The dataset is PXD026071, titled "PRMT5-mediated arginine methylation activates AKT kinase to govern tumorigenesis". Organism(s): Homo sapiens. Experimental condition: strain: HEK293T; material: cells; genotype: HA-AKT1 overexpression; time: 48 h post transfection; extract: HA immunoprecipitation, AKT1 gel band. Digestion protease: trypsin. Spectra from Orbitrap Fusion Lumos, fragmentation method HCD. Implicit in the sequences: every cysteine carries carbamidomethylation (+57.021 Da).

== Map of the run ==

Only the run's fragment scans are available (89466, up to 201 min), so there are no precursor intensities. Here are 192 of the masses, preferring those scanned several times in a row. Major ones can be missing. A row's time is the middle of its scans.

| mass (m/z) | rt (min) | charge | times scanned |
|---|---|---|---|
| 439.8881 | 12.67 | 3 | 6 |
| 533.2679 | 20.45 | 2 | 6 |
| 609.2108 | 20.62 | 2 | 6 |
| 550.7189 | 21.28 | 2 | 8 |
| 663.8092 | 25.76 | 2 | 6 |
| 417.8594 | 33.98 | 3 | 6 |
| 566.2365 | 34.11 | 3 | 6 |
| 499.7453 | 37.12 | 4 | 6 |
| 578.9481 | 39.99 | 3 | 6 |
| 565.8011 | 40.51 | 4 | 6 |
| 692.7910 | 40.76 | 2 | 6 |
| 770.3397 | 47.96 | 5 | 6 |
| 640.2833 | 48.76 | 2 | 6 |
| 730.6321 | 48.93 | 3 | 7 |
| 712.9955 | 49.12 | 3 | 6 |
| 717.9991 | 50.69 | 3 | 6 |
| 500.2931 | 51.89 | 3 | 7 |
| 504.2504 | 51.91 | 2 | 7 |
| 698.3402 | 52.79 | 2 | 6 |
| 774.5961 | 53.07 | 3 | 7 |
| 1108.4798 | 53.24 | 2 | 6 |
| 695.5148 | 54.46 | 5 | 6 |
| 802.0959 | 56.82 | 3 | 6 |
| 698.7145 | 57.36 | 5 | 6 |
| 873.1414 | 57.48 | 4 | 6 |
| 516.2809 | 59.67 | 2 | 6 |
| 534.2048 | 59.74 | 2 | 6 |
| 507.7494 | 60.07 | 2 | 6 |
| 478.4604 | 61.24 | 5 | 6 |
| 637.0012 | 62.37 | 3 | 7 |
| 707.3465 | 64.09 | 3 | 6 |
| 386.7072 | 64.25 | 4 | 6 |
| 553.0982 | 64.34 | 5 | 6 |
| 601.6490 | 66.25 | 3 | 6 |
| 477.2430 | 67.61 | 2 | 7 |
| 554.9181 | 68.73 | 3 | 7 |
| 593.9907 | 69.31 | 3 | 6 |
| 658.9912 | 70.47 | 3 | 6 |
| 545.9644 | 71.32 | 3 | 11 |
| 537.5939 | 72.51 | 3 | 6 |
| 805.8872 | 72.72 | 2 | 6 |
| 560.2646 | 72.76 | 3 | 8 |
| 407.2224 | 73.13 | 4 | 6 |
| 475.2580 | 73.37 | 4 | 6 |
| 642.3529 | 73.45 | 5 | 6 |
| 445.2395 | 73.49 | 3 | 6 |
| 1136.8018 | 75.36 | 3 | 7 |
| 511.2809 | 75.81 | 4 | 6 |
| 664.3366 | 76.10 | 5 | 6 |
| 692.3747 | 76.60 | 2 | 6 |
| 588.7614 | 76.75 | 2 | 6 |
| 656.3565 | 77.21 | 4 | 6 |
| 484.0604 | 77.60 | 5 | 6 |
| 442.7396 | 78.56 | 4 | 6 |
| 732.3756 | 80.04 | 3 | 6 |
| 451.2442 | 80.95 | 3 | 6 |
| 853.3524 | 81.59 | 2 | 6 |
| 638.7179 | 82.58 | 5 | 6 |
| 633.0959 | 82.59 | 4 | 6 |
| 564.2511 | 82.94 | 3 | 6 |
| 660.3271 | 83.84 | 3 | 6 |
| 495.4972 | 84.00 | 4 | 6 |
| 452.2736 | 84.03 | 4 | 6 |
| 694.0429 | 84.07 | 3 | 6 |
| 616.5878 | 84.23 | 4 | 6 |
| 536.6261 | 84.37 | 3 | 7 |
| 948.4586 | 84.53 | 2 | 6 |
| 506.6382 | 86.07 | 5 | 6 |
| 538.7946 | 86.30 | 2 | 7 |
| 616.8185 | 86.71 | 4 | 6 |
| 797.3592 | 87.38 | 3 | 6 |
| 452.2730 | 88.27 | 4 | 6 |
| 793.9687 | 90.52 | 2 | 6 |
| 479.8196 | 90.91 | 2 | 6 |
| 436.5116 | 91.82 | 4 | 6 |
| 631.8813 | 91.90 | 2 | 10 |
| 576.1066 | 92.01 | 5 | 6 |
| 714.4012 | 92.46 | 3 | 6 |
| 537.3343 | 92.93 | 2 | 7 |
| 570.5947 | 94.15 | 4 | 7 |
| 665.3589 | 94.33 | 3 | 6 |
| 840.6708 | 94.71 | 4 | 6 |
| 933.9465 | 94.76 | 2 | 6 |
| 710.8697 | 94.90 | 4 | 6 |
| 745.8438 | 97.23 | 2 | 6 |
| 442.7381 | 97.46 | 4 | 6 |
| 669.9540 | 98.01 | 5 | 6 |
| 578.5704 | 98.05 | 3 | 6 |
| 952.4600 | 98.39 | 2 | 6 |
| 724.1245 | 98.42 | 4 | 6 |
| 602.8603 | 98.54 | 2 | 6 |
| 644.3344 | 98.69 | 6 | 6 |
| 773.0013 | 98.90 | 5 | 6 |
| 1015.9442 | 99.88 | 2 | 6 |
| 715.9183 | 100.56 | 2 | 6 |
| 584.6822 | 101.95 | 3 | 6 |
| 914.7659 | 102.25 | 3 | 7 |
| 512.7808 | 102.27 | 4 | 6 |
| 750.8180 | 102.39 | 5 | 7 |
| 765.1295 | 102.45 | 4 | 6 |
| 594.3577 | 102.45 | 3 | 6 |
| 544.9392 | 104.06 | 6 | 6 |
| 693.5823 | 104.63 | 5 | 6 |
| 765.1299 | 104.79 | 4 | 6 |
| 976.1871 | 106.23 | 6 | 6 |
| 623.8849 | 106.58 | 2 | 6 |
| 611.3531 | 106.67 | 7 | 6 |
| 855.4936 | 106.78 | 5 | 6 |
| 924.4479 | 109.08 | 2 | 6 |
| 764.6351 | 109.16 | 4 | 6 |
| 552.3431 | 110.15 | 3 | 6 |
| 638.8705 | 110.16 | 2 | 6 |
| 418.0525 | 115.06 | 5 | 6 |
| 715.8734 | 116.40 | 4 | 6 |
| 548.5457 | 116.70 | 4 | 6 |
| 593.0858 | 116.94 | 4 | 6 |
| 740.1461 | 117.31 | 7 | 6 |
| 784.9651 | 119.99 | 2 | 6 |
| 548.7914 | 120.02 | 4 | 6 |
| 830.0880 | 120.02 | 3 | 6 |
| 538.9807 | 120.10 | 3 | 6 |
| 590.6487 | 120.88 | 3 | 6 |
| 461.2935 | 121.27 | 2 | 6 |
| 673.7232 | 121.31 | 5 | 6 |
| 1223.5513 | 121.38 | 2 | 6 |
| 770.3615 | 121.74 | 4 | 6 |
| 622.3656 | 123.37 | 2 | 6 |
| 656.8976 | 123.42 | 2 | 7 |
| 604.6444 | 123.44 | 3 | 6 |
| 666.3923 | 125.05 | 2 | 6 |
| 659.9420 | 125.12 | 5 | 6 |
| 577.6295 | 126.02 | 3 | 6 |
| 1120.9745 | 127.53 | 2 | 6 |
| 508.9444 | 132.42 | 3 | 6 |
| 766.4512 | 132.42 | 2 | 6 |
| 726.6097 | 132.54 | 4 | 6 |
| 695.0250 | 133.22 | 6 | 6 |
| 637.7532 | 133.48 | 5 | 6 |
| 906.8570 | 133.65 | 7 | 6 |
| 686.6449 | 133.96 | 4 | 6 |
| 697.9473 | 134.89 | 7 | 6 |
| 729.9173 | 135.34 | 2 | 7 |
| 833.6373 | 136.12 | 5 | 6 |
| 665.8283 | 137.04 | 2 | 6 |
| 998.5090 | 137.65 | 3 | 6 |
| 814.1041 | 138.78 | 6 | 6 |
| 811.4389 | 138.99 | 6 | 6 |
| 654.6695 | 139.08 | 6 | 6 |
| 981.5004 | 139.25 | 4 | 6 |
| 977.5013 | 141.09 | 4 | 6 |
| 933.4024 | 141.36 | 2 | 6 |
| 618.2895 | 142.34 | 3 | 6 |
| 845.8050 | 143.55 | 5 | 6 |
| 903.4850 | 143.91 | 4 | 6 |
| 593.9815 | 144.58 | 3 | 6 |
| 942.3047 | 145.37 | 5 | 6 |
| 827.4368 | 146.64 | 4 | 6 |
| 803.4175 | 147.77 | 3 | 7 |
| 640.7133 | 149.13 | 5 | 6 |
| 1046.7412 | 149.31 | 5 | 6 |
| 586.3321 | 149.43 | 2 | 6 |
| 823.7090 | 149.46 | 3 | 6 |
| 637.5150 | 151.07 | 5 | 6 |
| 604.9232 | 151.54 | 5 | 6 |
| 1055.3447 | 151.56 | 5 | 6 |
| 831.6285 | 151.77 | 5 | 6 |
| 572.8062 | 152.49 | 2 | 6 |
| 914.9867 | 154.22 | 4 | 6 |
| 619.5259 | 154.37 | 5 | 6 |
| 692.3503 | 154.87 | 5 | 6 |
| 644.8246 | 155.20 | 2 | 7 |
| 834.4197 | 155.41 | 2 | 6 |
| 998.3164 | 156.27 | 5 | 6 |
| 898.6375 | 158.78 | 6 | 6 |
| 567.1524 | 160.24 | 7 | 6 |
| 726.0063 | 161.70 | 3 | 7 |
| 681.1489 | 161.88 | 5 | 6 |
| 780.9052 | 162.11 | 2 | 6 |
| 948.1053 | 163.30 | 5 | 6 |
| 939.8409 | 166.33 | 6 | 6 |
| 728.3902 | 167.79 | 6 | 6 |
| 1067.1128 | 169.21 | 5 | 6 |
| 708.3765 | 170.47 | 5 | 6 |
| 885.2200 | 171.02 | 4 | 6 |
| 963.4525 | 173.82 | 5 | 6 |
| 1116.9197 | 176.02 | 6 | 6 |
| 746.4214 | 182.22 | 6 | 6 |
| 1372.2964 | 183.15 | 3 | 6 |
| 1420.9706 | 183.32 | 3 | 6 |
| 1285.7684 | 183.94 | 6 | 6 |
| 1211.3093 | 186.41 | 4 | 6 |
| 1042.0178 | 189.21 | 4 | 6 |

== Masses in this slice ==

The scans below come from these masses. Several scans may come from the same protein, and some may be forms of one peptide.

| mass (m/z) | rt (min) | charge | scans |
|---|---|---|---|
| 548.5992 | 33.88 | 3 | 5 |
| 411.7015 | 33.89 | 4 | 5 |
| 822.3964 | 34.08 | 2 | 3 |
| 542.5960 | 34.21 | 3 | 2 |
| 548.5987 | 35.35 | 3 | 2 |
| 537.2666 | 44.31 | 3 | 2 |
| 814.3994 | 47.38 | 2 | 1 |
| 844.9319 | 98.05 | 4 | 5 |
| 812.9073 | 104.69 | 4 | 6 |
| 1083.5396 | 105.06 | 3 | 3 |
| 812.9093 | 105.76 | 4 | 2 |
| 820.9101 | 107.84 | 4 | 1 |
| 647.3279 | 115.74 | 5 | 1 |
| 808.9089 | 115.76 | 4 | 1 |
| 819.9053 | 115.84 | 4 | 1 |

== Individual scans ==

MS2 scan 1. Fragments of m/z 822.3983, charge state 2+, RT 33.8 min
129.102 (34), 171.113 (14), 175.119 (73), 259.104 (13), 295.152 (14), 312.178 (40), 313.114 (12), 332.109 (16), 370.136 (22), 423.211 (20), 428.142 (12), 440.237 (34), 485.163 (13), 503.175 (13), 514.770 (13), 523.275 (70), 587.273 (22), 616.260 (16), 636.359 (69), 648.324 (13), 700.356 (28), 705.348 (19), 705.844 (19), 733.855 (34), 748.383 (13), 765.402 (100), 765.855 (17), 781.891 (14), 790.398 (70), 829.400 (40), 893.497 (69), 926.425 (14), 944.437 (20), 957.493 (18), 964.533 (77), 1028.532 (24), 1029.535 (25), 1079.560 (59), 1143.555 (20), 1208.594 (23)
Sequences that fit: {"LGGGSEDAKEIM[Oxidation]QHR": "99%"}
Protein: RAC-alpha serine/threonine-protein kinase (AKT1, P31749)
Fragment matches: 175.119 -> y1 +R, 312.178 -> y2 +H, 440.237 -> y3 +Q, 587.273 -> y4 +M[Oxidation], 700.356 -> y5 +I, 829.400 -> y6 +E, 957.493 -> y7 +K, 1028.532 -> y8 +A, 514.770 -> y8(2+), 1143.555 -> y9 +D, 765.855 -> y14(2+), 171.113 -> b2 +LG, 616.260 -> b7, 944.437 -> b10 +AKE, 295.152 -> y2-17, 423.211 -> y3-17, 523.275 -> y4-64, 636.359 -> y5-64, 765.402 -> y6-64, 893.497 -> y7-64, 964.533 -> y8-64, 1079.560 -> y9-64, 733.855 -> y14-64(2+), 926.425 -> b10-18, 790.398 -> p-64(2+), 259.104 -> int GGGS, 332.109 -> int SED, 1029.535 -> y8 iso1

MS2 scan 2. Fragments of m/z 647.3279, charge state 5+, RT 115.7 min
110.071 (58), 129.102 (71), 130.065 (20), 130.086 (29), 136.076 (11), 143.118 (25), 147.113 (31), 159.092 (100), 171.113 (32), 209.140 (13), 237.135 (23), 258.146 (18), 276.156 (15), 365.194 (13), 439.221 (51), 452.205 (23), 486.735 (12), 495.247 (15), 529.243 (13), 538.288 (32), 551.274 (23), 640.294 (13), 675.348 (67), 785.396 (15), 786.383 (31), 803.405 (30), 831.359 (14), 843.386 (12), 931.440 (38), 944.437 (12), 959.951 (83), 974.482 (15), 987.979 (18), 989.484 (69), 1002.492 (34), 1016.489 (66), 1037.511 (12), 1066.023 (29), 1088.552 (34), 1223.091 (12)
Sequences that fit: {"LGGGSEDAKEIMQHRFFAGIVWQHVYEK": "90%"}
Protein: RAC-alpha serine/threonine-protein kinase (AKT1, P31749)
Fragment matches: 147.113 -> y1 +K, 276.156 -> y2 +E, 439.221 -> y3 +Y, 538.288 -> y4 +V, 675.348 -> y5 +H, 803.405 -> y6 +Q, 989.484 -> y7 +W, 495.247 -> y7(2+), 1088.552 -> y8 +V, 1002.492 -> y25(3+), 171.113 -> b2 +LG, 944.437 -> b10, 987.979 -> b18(2+), 1016.489 -> b19(2+) +G, 129.102 -> y1-18, 130.086 -> y1-17, 258.146 -> y2-18, 785.396 -> y6-18, 786.383 -> y6-17, 486.735 -> y7-17(2+), 143.118 -> a2, 209.140 -> int HV-28, 237.135 -> int HV, 365.194 -> int QHV, 452.205 -> int WQH, 529.243 -> int HVYE, 551.274 -> int VWQH, 110.071 -> imm. H, 136.076 -> imm. Y, 159.092 -> imm. W

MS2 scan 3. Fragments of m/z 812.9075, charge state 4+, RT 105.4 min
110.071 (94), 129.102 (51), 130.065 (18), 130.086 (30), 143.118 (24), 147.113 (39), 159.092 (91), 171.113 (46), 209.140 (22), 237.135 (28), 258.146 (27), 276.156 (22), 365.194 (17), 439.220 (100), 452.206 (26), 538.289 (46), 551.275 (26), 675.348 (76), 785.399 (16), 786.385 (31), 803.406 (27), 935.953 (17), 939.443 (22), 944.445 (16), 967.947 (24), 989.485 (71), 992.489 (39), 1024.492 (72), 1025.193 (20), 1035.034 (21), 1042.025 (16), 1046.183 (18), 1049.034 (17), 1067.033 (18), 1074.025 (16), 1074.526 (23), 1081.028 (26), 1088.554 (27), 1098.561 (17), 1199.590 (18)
Compared with scan 2, the neutral mass is about 16.00 Da heavier. Shared peaks include scan 2's y1, y2, y3, y4, y5, y6, y7 and y8. Shifted by that mass, divided by the ion's charge: scan 2's b19(2+) to 1024.492.
Sequences that fit: {"LGGGSEDAKEIM[Oxidation]QHRFFAGIVWQHVYEK": "90%"}
Protein: RAC-alpha serine/threonine-protein kinase (AKT1, P31749)
Fragment matches: 147.113 -> y1 +K, 276.156 -> y2 +E, 439.220 -> y3 +Y, 538.289 -> y4 +V, 675.348 -> y5 +H, 803.406 -> y6 +Q, 989.485 -> y7 +W, 1088.554 -> y8 +V, 171.113 -> b2 +LG, 1024.492 -> b19(2+), 1081.028 -> b20(2+) +I, 129.102 -> y1-18, 130.086 -> y1-17, 258.146 -> y2-18, 785.399 -> y6-18, 786.385 -> y6-17, 143.118 -> a2, 209.140 -> int HV-28, 237.135 -> int HV, 365.194 -> int QHV, 452.206 -> int WQH, 551.275 -> int VWQH, 110.071 -> imm. H, 159.092 -> imm. W

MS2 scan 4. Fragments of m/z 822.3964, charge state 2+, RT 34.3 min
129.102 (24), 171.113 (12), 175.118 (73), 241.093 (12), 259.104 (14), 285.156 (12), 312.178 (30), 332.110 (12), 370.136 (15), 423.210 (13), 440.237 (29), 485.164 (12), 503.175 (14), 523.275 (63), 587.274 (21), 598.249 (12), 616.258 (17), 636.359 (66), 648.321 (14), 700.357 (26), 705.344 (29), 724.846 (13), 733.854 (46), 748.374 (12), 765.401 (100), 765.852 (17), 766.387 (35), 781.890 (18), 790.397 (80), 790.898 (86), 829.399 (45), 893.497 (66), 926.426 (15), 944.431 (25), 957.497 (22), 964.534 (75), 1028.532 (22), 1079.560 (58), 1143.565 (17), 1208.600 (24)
The same precursor as scan 1. Recurring here: that scan's y3, y4, y5, y6, y7, y8, y9 and y14(2+).
Sequences that fit: {"LGGGSEDAKEIM[Oxidation]QHR": "99%"}
Protein: RAC-alpha serine/threonine-protein kinase (AKT1, P31749)
Fragment matches: 175.118 -> y1 +R, 312.178 -> y2 +H, 440.237 -> y3 +Q, 587.274 -> y4 +M[Oxidation], 700.357 -> y5 +I, 829.399 -> y6 +E, 957.497 -> y7 +K, 1028.532 -> y8 +A, 1143.565 -> y9 +D, 765.852 -> y14(2+), 171.113 -> b2 +LG, 285.156 -> b4 +GG, 616.258 -> b7 +SED, 944.431 -> b10 +AKE, 423.210 -> y3-17, 523.275 -> y4-64, 636.359 -> y5-64, 765.401 -> y6-64, 893.497 -> y7-64, 964.534 -> y8-64, 1079.560 -> y9-64, 1208.600 -> y10-64, 733.854 -> y14-64(2+), 598.249 -> b7-18, 926.426 -> b10-18, 790.397 -> p-64(2+), 259.104 -> int GGGS, 332.110 -> int SED, 790.898 -> p-64(2+) iso1

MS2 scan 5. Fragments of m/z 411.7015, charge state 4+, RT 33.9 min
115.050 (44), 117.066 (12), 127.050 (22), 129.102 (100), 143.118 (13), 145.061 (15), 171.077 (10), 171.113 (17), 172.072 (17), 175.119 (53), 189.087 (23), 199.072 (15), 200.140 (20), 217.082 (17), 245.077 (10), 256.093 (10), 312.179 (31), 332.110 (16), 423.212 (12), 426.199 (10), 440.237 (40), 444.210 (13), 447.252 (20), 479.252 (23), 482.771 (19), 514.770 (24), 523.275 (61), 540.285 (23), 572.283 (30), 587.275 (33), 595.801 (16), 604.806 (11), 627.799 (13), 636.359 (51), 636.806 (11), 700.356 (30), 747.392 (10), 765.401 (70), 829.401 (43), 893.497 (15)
The same neutral mass as scan 4, at another charge and at about the same time. The peaks in common include that scan's b2, y1, y2, y3, y4, y5 and y6.
Sequences that fit: {"LGGGSEDAKEIM[Oxidation]QHR": "99%"}
Protein: RAC-alpha serine/threonine-protein kinase (AKT1, P31749)
Fragment matches: 175.119 -> y1 +R, 312.179 -> y2 +H, 440.237 -> y3 +Q, 587.275 -> y4 +M[Oxidation], 700.356 -> y5 +I, 829.401 -> y6 +E, 479.252 -> y7(2+) +K, 514.770 -> y8(2+) +A, 572.283 -> y9(2+) +D, 636.806 -> y10(2+) +E, 171.113 -> b2 +LG, 423.212 -> y3-17, 523.275 -> y4-64, 636.359 -> y5-64, 765.401 -> y6-64, 893.497 -> y7-64, 447.252 -> y7-64(2+), 482.771 -> y8-64(2+), 540.285 -> y9-64(2+), 604.806 -> y10-64(2+), 627.799 -> y10-18(2+), 143.118 -> a2, 200.140 -> a3, 172.072 -> int GGG, 332.110 -> int SED, 444.210 -> int EDAK

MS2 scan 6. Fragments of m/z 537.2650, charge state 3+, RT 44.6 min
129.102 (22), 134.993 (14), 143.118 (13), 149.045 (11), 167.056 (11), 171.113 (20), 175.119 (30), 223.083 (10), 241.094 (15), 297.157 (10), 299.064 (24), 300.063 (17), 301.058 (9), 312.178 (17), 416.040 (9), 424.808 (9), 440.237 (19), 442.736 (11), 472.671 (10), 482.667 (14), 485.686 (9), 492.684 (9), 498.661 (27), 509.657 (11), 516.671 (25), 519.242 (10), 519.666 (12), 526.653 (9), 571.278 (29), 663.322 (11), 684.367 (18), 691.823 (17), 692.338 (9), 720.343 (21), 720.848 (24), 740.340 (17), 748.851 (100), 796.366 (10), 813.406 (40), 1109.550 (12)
Against scan 5, the neutral mass is about 34.00 Da lighter. The peaks in common include that scan's b2, y1, y2 and y3.
Sequences that fit: {"LGGGSED[Dehydrated]AKEIMQHR": "85%", "none of these": "15%"}
Protein: RAC-alpha serine/threonine-protein kinase (AKT1, P31749)
Fragment matches: 175.119 -> y1 +R, 312.178 -> y2 +H, 440.237 -> y3 +Q, 571.278 -> y4 +M, 684.367 -> y5 +I, 813.406 -> y6 +E, 1109.550 -> y9 +D[Dehydrated]AK, 663.322 -> y11(2+) +SE, 691.823 -> y12(2+) +G, 720.343 -> y13(2+) +G, 748.851 -> y14(2+) +G, 171.113 -> b2 +LG, 740.340 -> y14-17(2+), 143.118 -> a2, 297.157 -> int D[Dehydrated]AK, 720.848 -> y13(2+) iso1

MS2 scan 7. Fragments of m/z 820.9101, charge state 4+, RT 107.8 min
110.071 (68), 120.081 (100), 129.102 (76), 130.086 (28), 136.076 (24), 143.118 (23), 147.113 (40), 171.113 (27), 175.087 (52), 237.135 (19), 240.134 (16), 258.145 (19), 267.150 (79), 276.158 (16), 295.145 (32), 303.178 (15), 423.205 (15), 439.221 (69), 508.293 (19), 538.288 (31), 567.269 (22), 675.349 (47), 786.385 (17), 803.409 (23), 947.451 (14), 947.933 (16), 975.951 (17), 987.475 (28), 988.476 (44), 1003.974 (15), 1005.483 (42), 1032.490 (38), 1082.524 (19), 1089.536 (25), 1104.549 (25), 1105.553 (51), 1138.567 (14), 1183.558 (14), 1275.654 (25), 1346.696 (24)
Sequences that fit: {"LGGGSEDAKEIM[Oxidation]QHRFFAGIVW[Dioxidation]QHVYEK": "30%", "none of these": "70%"}
Protein: RAC-alpha serine/threonine-protein kinase (AKT1, P31749), if the peptide is right
Fragment matches: 147.113 -> y1 +K, 276.158 -> y2 +E, 439.221 -> y3 +Y, 538.288 -> y4 +V, 675.349 -> y5 +H, 803.409 -> y6 +Q, 171.113 -> b2 +LG, 129.102 -> y1-18, 130.086 -> y1-17, 258.145 -> y2-18, 786.385 -> y6-17, 267.150 -> b4-18, 987.475 -> b18-17(2+), 143.118 -> a2, 237.135 -> int HV, 295.145 -> int FF, 423.205 -> int FFAG, 110.071 -> imm. H, 120.081 -> imm. F, 136.076 -> imm. Y

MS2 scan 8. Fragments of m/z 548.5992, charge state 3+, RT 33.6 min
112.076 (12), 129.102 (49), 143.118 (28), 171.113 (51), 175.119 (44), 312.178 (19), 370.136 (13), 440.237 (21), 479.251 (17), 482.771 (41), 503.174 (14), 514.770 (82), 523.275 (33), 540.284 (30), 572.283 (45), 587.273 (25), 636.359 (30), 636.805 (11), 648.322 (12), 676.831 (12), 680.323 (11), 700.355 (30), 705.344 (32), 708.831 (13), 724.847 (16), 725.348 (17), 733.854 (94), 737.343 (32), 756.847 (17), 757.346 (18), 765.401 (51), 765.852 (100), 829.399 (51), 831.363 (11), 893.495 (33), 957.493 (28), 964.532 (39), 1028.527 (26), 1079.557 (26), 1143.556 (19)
The same neutral mass as scan 5, at another charge and at about the same time. Shared peaks include scan 5's y3, y4, y5, y6, y7(2+), y8(2+), y9(2+) and y10(2+).
Sequences that fit: {"LGGGSEDAKEIM[Oxidation]QHR": "99%"}
Protein: RAC-alpha serine/threonine-protein kinase (AKT1, P31749)
Fragment matches: 175.119 -> y1 +R, 312.178 -> y2 +H, 440.237 -> y3 +Q, 587.273 -> y4 +M[Oxidation], 700.355 -> y5 +I, 829.399 -> y6 +E, 957.493 -> y7 +K, 479.251 -> y7(2+), 1028.527 -> y8 +A, 514.770 -> y8(2+), 1143.556 -> y9 +D, 572.283 -> y9(2+), 636.805 -> y10(2+) +E, 680.323 -> y11(2+) +S, 708.831 -> y12(2+) +G, 737.343 -> y13(2+) +G, 765.852 -> y14(2+) +G, 171.113 -> b2 +LG, 523.275 -> y4-64, 636.359 -> y5-64, 765.401 -> y6-64, 893.495 -> y7-64, 964.532 -> y8-64, 482.771 -> y8-64(2+), 1079.557 -> y9-64, 540.284 -> y9-64(2+), 648.322 -> y11-64(2+), 676.831 -> y12-64(2+), 705.344 -> y13-64(2+), 733.854 -> y14-64(2+), 756.847 -> y14-18(2+), 757.346 -> y14-17(2+), 143.118 -> a2

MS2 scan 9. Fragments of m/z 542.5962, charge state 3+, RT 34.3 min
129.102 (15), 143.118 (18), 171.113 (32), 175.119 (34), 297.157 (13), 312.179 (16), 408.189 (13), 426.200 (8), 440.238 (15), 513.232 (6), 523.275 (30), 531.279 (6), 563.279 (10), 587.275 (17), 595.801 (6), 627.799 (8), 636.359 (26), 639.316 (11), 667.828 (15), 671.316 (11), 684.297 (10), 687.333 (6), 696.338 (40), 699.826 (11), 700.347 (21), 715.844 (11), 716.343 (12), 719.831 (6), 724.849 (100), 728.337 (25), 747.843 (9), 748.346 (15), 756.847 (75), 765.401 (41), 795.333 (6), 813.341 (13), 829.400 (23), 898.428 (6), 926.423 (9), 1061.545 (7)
Compared with scan 6, the neutral mass is about 15.99 Da heavier. The peaks in common include scan 6's b2, y1, y2 and y3. Moved by the same mass, divided by the ion's charge: scan 6's y4 to 587.275, y6 to 829.400, y11(2+) to 671.316, y12(2+) to 699.826, y13(2+) to 728.337.
Sequences that fit: {"LGGGSED[Dehydrated]AKEIM[Oxidation]QHR": "85%", "none of these": "15%"}
Protein: RAC-alpha serine/threonine-protein kinase (AKT1, P31749)
Fragment matches: 175.119 -> y1 +R, 312.179 -> y2 +H, 440.238 -> y3 +Q, 587.275 -> y4 +M[Oxidation], 829.400 -> y6 +EI, 563.279 -> y9(2+) +D[Dehydrated]AK, 627.799 -> y10(2+) +E, 671.316 -> y11(2+) +S, 699.826 -> y12(2+) +G, 728.337 -> y13(2+) +G, 756.847 -> y14(2+) +G, 171.113 -> b2 +LG, 926.423 -> b10, 523.275 -> y4-64, 636.359 -> y5-64, 765.401 -> y6-64, 1061.545 -> y9-64, 531.279 -> y9-64(2+), 595.801 -> y10-64(2+), 639.316 -> y11-64(2+), 667.828 -> y12-64(2+), 696.338 -> y13-64(2+), 724.849 -> y14-64(2+), 747.843 -> y14-18(2+), 143.118 -> a2, 898.428 -> a10, 297.157 -> int D[Dehydrated]AK, 426.200 -> int ED[Dehydrated]AK, 748.346 -> y14-18(2+) iso1

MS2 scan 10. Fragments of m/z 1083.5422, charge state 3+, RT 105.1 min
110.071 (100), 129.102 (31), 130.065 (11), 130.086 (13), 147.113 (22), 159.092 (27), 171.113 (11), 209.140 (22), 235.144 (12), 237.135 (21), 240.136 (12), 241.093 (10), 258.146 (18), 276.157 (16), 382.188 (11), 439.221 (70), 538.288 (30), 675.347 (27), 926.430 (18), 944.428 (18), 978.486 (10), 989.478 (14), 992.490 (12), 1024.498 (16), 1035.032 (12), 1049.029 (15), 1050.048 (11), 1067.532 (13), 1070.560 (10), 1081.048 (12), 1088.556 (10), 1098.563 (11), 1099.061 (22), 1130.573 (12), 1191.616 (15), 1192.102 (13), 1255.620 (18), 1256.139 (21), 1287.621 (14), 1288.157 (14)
The same neutral mass as scan 3, in a different charge state and at about the same time. Shared peaks include scan 3's b20(2+), y1, y2, y3, y4, y5, y7 and y8.
Sequences that fit: {"LGGGSEDAKEIM[Oxidation]QHRFFAGIVWQHVYEK": "90%"}
Protein: RAC-alpha serine/threonine-protein kinase (AKT1, P31749)
Fragment matches: 147.113 -> y1 +K, 276.157 -> y2 +E, 439.221 -> y3 +Y, 538.288 -> y4 +V, 675.347 -> y5 +H, 989.478 -> y7 +WQ, 1088.556 -> y8 +V, 171.113 -> b2 +LG, 944.428 -> b10, 1024.498 -> b19(2+), 1081.048 -> b20(2+) +I, 1130.573 -> b21(2+) +V, 1287.621 -> b23(2+) +WQ, 129.102 -> y1-18, 130.086 -> y1-17, 258.146 -> y2-18, 1070.560 -> y8-18, 926.430 -> b10-18, 209.140 -> int HV-28, 237.135 -> int HV, 110.071 -> imm. H, 159.092 -> imm. W

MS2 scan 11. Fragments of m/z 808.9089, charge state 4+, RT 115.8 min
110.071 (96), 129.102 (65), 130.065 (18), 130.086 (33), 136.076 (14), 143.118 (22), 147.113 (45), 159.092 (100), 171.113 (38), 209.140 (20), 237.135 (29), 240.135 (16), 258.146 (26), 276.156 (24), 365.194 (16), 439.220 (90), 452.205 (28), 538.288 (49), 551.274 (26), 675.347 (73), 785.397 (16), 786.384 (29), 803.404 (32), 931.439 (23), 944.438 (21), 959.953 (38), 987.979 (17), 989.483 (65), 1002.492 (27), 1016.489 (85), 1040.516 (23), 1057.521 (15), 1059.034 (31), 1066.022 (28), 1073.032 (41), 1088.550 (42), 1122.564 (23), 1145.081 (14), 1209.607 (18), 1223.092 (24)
Same neutral mass as scan 2, at another charge and at about the same time. Recurring here: scan 2's y2, y3, y4, y5, y6, y7, y8 and y25(3+).
Sequences that fit: {"LGGGSEDAKEIMQHRFFAGIVWQHVYEK": "99%"}
Protein: RAC-alpha serine/threonine-protein kinase (AKT1, P31749)
Fragment matches: 147.113 -> y1 +K, 276.156 -> y2 +E, 439.220 -> y3 +Y, 538.288 -> y4 +V, 675.347 -> y5 +H, 803.404 -> y6 +Q, 989.483 -> y7 +W, 1088.550 -> y8 +V, 1145.081 -> y18(2+), 1209.607 -> y19(2+) +E, 1002.492 -> y25(3+), 1040.516 -> y27(3+) +GG, 171.113 -> b2 +LG, 944.438 -> b10, 1057.521 -> b11 +I, 987.979 -> b18(2+), 1016.489 -> b19(2+) +G, 1073.032 -> b20(2+) +I, 1122.564 -> b21(2+) +V, 129.102 -> y1-18, 130.086 -> y1-17, 258.146 -> y2-18, 785.397 -> y6-18, 786.384 -> y6-17, 143.118 -> a2, 209.140 -> int HV-28, 237.135 -> int HV, 365.194 -> int QHV, 452.205 -> int WQH, 551.274 -> int VWQH, 110.071 -> imm. H, 136.076 -> imm. Y, 159.092 -> imm. W

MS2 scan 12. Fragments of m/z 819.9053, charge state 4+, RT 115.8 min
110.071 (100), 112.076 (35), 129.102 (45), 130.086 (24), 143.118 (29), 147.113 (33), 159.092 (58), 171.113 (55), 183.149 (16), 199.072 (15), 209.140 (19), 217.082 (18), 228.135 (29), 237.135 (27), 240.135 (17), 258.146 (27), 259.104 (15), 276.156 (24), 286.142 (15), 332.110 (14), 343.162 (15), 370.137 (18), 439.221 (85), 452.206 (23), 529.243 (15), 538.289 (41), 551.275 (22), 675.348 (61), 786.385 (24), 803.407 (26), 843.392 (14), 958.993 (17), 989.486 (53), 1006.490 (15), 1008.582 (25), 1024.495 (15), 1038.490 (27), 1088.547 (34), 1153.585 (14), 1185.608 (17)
Sequences that fit: {"LGGGSEDAK[Formyl]EIM[Oxidation]QHRFFAGIVWQHVYEK": "25%", "LGGGS[Formyl]EDAKEIM[Oxidation]QHRFFAGIVWQHVYEK": "10%", "none of these": "65%"}
Protein: RAC-alpha serine/threonine-protein kinase (AKT1, P31749), if the peptide is right
Fragment matches (first sequence): 147.113 -> y1 +K, 276.156 -> y2 +E, 439.221 -> y3 +Y, 538.289 -> y4 +V, 675.348 -> y5 +H, 803.407 -> y6 +Q, 989.486 -> y7 +W, 1088.547 -> y8 +V, 958.993 -> y15(2+), 171.113 -> b2 +LG, 228.135 -> b3 +G, 843.392 -> b9, 1038.490 -> b19(2+), 129.102 -> y1-18, 130.086 -> y1-17, 258.146 -> y2-18, 786.385 -> y6-17, 143.118 -> a2, 199.072 -> int SE-18, 209.140 -> int HV-28, 217.082 -> int SE, 237.135 -> int HV, 259.104 -> int GGGS, 286.142 -> int K[Formyl]E, 332.110 -> int SED, 343.162 -> int DAK[Formyl], 452.206 -> int WQH, 529.243 -> int HVYE, 551.275 -> int VWQH, 110.071 -> imm. H, 159.092 -> imm. W

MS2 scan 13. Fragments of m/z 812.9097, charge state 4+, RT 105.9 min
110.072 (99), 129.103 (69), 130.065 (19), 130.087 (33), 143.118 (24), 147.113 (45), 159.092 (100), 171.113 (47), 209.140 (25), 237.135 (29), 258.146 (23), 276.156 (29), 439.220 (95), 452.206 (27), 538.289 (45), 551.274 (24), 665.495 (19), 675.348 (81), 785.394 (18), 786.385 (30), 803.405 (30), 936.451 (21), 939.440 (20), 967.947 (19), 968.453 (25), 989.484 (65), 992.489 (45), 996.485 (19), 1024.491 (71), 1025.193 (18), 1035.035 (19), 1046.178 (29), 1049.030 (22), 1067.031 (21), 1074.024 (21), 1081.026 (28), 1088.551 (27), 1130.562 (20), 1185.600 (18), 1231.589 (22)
Same neutral mass as scan 10, in a different charge state. The peaks in common include that scan's b21(2+), y1, y2, y3, y4, y5, y7 and y8.
Sequences that fit: {"LGGGSEDAKEIM[Oxidation]QHRFFAGIVWQHVYEK": "90%"}
Protein: RAC-alpha serine/threonine-protein kinase (AKT1, P31749)
Fragment matches: 147.113 -> y1 +K, 276.156 -> y2 +E, 439.220 -> y3 +Y, 538.289 -> y4 +V, 675.348 -> y5 +H, 803.405 -> y6 +Q, 989.484 -> y7 +W, 1088.551 -> y8 +V, 171.113 -> b2 +LG, 1024.491 -> b19(2+), 1081.026 -> b20(2+) +I, 1130.562 -> b21(2+) +V, 129.103 -> y1-18, 130.087 -> y1-17, 258.146 -> y2-18, 785.394 -> y6-18, 786.385 -> y6-17, 143.118 -> a2, 209.140 -> int HV-28, 237.135 -> int HV, 452.206 -> int WQH, 551.274 -> int VWQH, 110.072 -> imm. H, 159.092 -> imm. W

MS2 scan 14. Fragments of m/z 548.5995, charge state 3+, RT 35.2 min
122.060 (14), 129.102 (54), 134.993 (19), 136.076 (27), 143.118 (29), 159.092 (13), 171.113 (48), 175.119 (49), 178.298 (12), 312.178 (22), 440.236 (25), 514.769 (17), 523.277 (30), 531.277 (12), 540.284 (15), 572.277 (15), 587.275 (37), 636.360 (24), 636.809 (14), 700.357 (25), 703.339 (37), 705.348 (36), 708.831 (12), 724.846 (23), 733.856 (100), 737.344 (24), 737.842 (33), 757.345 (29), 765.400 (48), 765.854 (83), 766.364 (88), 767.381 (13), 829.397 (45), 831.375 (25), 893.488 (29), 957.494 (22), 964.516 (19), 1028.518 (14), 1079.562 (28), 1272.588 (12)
Same neutral mass as scan 5, at another charge. Recurring here: scan 5's y2, y3, y4, y5, y6, y8(2+), y9(2+) and y10(2+).
Sequences that fit: {"LGGGSEDAKEIM[Oxidation]QHR": "99%"}
Protein: RAC-alpha serine/threonine-protein kinase (AKT1, P31749)
Fragment matches: 175.119 -> y1 +R, 312.178 -> y2 +H, 440.236 -> y3 +Q, 587.275 -> y4 +M[Oxidation], 700.357 -> y5 +I, 829.397 -> y6 +E, 957.494 -> y7 +K, 514.769 -> y8(2+) +A, 572.277 -> y9(2+) +D, 1272.588 -> y10 +E, 636.809 -> y10(2+), 708.831 -> y12(2+) +GS, 737.344 -> y13(2+) +G, 765.854 -> y14(2+) +G, 171.113 -> b2 +LG, 523.277 -> y4-64, 636.360 -> y5-64, 765.400 -> y6-64, 1079.562 -> y9-64, 540.284 -> y9-64(2+), 705.348 -> y13-64(2+), 733.856 -> y14-64(2+), 757.345 -> y14-17(2+), 143.118 -> a2, 737.842 -> y13(2+) iso1

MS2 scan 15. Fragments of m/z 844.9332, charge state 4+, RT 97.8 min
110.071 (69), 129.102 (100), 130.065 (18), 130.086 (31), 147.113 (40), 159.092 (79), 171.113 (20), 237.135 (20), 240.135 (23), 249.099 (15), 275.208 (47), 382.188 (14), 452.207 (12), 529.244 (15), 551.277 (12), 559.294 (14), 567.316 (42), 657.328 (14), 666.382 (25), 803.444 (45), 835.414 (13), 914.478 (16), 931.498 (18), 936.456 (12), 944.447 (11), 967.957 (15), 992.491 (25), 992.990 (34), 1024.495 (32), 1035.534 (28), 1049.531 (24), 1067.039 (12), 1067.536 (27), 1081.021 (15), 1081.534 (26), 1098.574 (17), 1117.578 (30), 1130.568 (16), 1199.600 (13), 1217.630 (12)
Relative to scan 13, the neutral mass is about 128.09 Da heavier. Recurring here: that scan's b2, b19(2+), b20(2+), b21(2+) and y1. Moved by the same mass: scan 13's y3 to 567.316 (y4 here), y4 to 666.382 (y5 here), y5 to 803.444 (y6 here), y6 to 931.498 (y7 here), y7 to 1117.578 (y8 here).
Sequences that fit: {"LGGGSEDAKEIM[Oxidation]QHRFFAGIVWQHVYEKK": "90%"}
Protein: RAC-alpha serine/threonine-protein kinase (AKT1, P31749)
Fragment matches: 147.113 -> y1 +K, 275.208 -> y2 +K, 567.316 -> y4 +YE, 666.382 -> y5 +V, 803.444 -> y6 +H, 931.498 -> y7 +Q, 1117.578 -> y8 +W, 559.294 -> y8(2+), 171.113 -> b2 +LG, 944.447 -> b10, 1024.495 -> b19(2+), 1081.021 -> b20(2+) +I, 1130.568 -> b21(2+) +V, 129.102 -> y1-18, 130.086 -> y1-17, 914.478 -> y7-17, 237.135 -> int HV, 452.207 -> int WQH, 529.244 -> int HVYE, 551.277 -> int VWQH, 110.071 -> imm. H, 159.092 -> imm. W

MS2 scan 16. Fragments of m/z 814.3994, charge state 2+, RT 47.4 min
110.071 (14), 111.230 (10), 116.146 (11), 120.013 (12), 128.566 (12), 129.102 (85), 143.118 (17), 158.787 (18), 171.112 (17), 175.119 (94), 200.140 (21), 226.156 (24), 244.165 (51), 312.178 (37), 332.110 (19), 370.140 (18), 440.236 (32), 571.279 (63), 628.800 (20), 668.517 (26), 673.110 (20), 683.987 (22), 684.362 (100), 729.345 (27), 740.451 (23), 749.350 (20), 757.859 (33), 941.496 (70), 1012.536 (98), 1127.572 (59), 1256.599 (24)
Compared with scan 8, the neutral mass is about 15.99 Da lighter. Recurring here: scan 8's b2, y1, y2 and y3. Moved by the same mass: that scan's y4 to 571.279, y5 to 684.362, y7 to 941.496, y8 to 1012.536, y9 to 1127.572.
Sequences that fit: {"LGGGSEDAKEIMQHR": "99%"}
Protein: RAC-alpha serine/threonine-protein kinase (AKT1, P31749)
Fragment matches: 175.119 -> y1 +R, 312.178 -> y2 +H, 440.236 -> y3 +Q, 571.279 -> y4 +M, 684.362 -> y5 +I, 941.496 -> y7 +KE, 1012.536 -> y8 +A, 1127.572 -> y9 +D, 1256.599 -> y10 +E, 628.800 -> y10(2+), 729.345 -> y13(2+) +GGS, 757.859 -> y14(2+) +G, 171.112 -> b2 +LG, 749.350 -> y14-17(2+), 143.118 -> a2, 200.140 -> a3, 332.110 -> int SED, 110.071 -> imm. H

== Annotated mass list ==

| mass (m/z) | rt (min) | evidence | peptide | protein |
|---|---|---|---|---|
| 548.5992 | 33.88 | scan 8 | LGGGSEDAKEIM[Oxidation]QHR | AKT1 |
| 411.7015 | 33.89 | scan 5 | LGGGSEDAKEIM[Oxidation]QHR | AKT1 |
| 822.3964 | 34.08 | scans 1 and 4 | LGGGSEDAKEIM[Oxidation]QHR | AKT1 |
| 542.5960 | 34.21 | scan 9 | LGGGSED[Dehydrated]AKEIM[Oxidation]QHR | AKT1 |
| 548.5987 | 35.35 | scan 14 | LGGGSEDAKEIM[Oxidation]QHR | AKT1 |
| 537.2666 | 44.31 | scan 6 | LGGGSED[Dehydrated]AKEIMQHR | AKT1 |
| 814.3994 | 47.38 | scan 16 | LGGGSEDAKEIMQHR | AKT1 |
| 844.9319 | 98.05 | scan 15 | LGGGSEDAKEIM[Oxidation]QHRFFAGIVWQHVYEKK | AKT1 |
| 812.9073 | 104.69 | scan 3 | LGGGSEDAKEIM[Oxidation]QHRFFAGIVWQHVYEK | AKT1 |
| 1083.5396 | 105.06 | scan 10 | LGGGSEDAKEIM[Oxidation]QHRFFAGIVWQHVYEK | AKT1 |
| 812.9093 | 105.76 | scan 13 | LGGGSEDAKEIM[Oxidation]QHRFFAGIVWQHVYEK | AKT1 |
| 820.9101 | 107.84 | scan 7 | LGGGSEDAKEIM[Oxidation]QHRFFAGIVW[Dioxidation]QHVYEK (only a guess) | AKT1, if the peptide is right |
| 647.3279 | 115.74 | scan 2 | LGGGSEDAKEIMQHRFFAGIVWQHVYEK | AKT1 |
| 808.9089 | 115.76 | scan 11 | LGGGSEDAKEIMQHRFFAGIVWQHVYEK | AKT1 |
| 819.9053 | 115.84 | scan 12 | LGGGSEDAK[Formyl]EIM[Oxidation]QHRFFAGIVWQHVYEK (only a guess) | AKT1, if the peptide is right |

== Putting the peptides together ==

- Scans 1, 2, 3, 4, 5, 6, 8, 9, 10, 11, 13, 14, 15 and 16: 3 peptides of RAC-alpha serine/threonine-protein kinase (AKT1, P31749). These scans cover residues 392-420 of its 480 residues. Scans 7 and 12 may belong here too.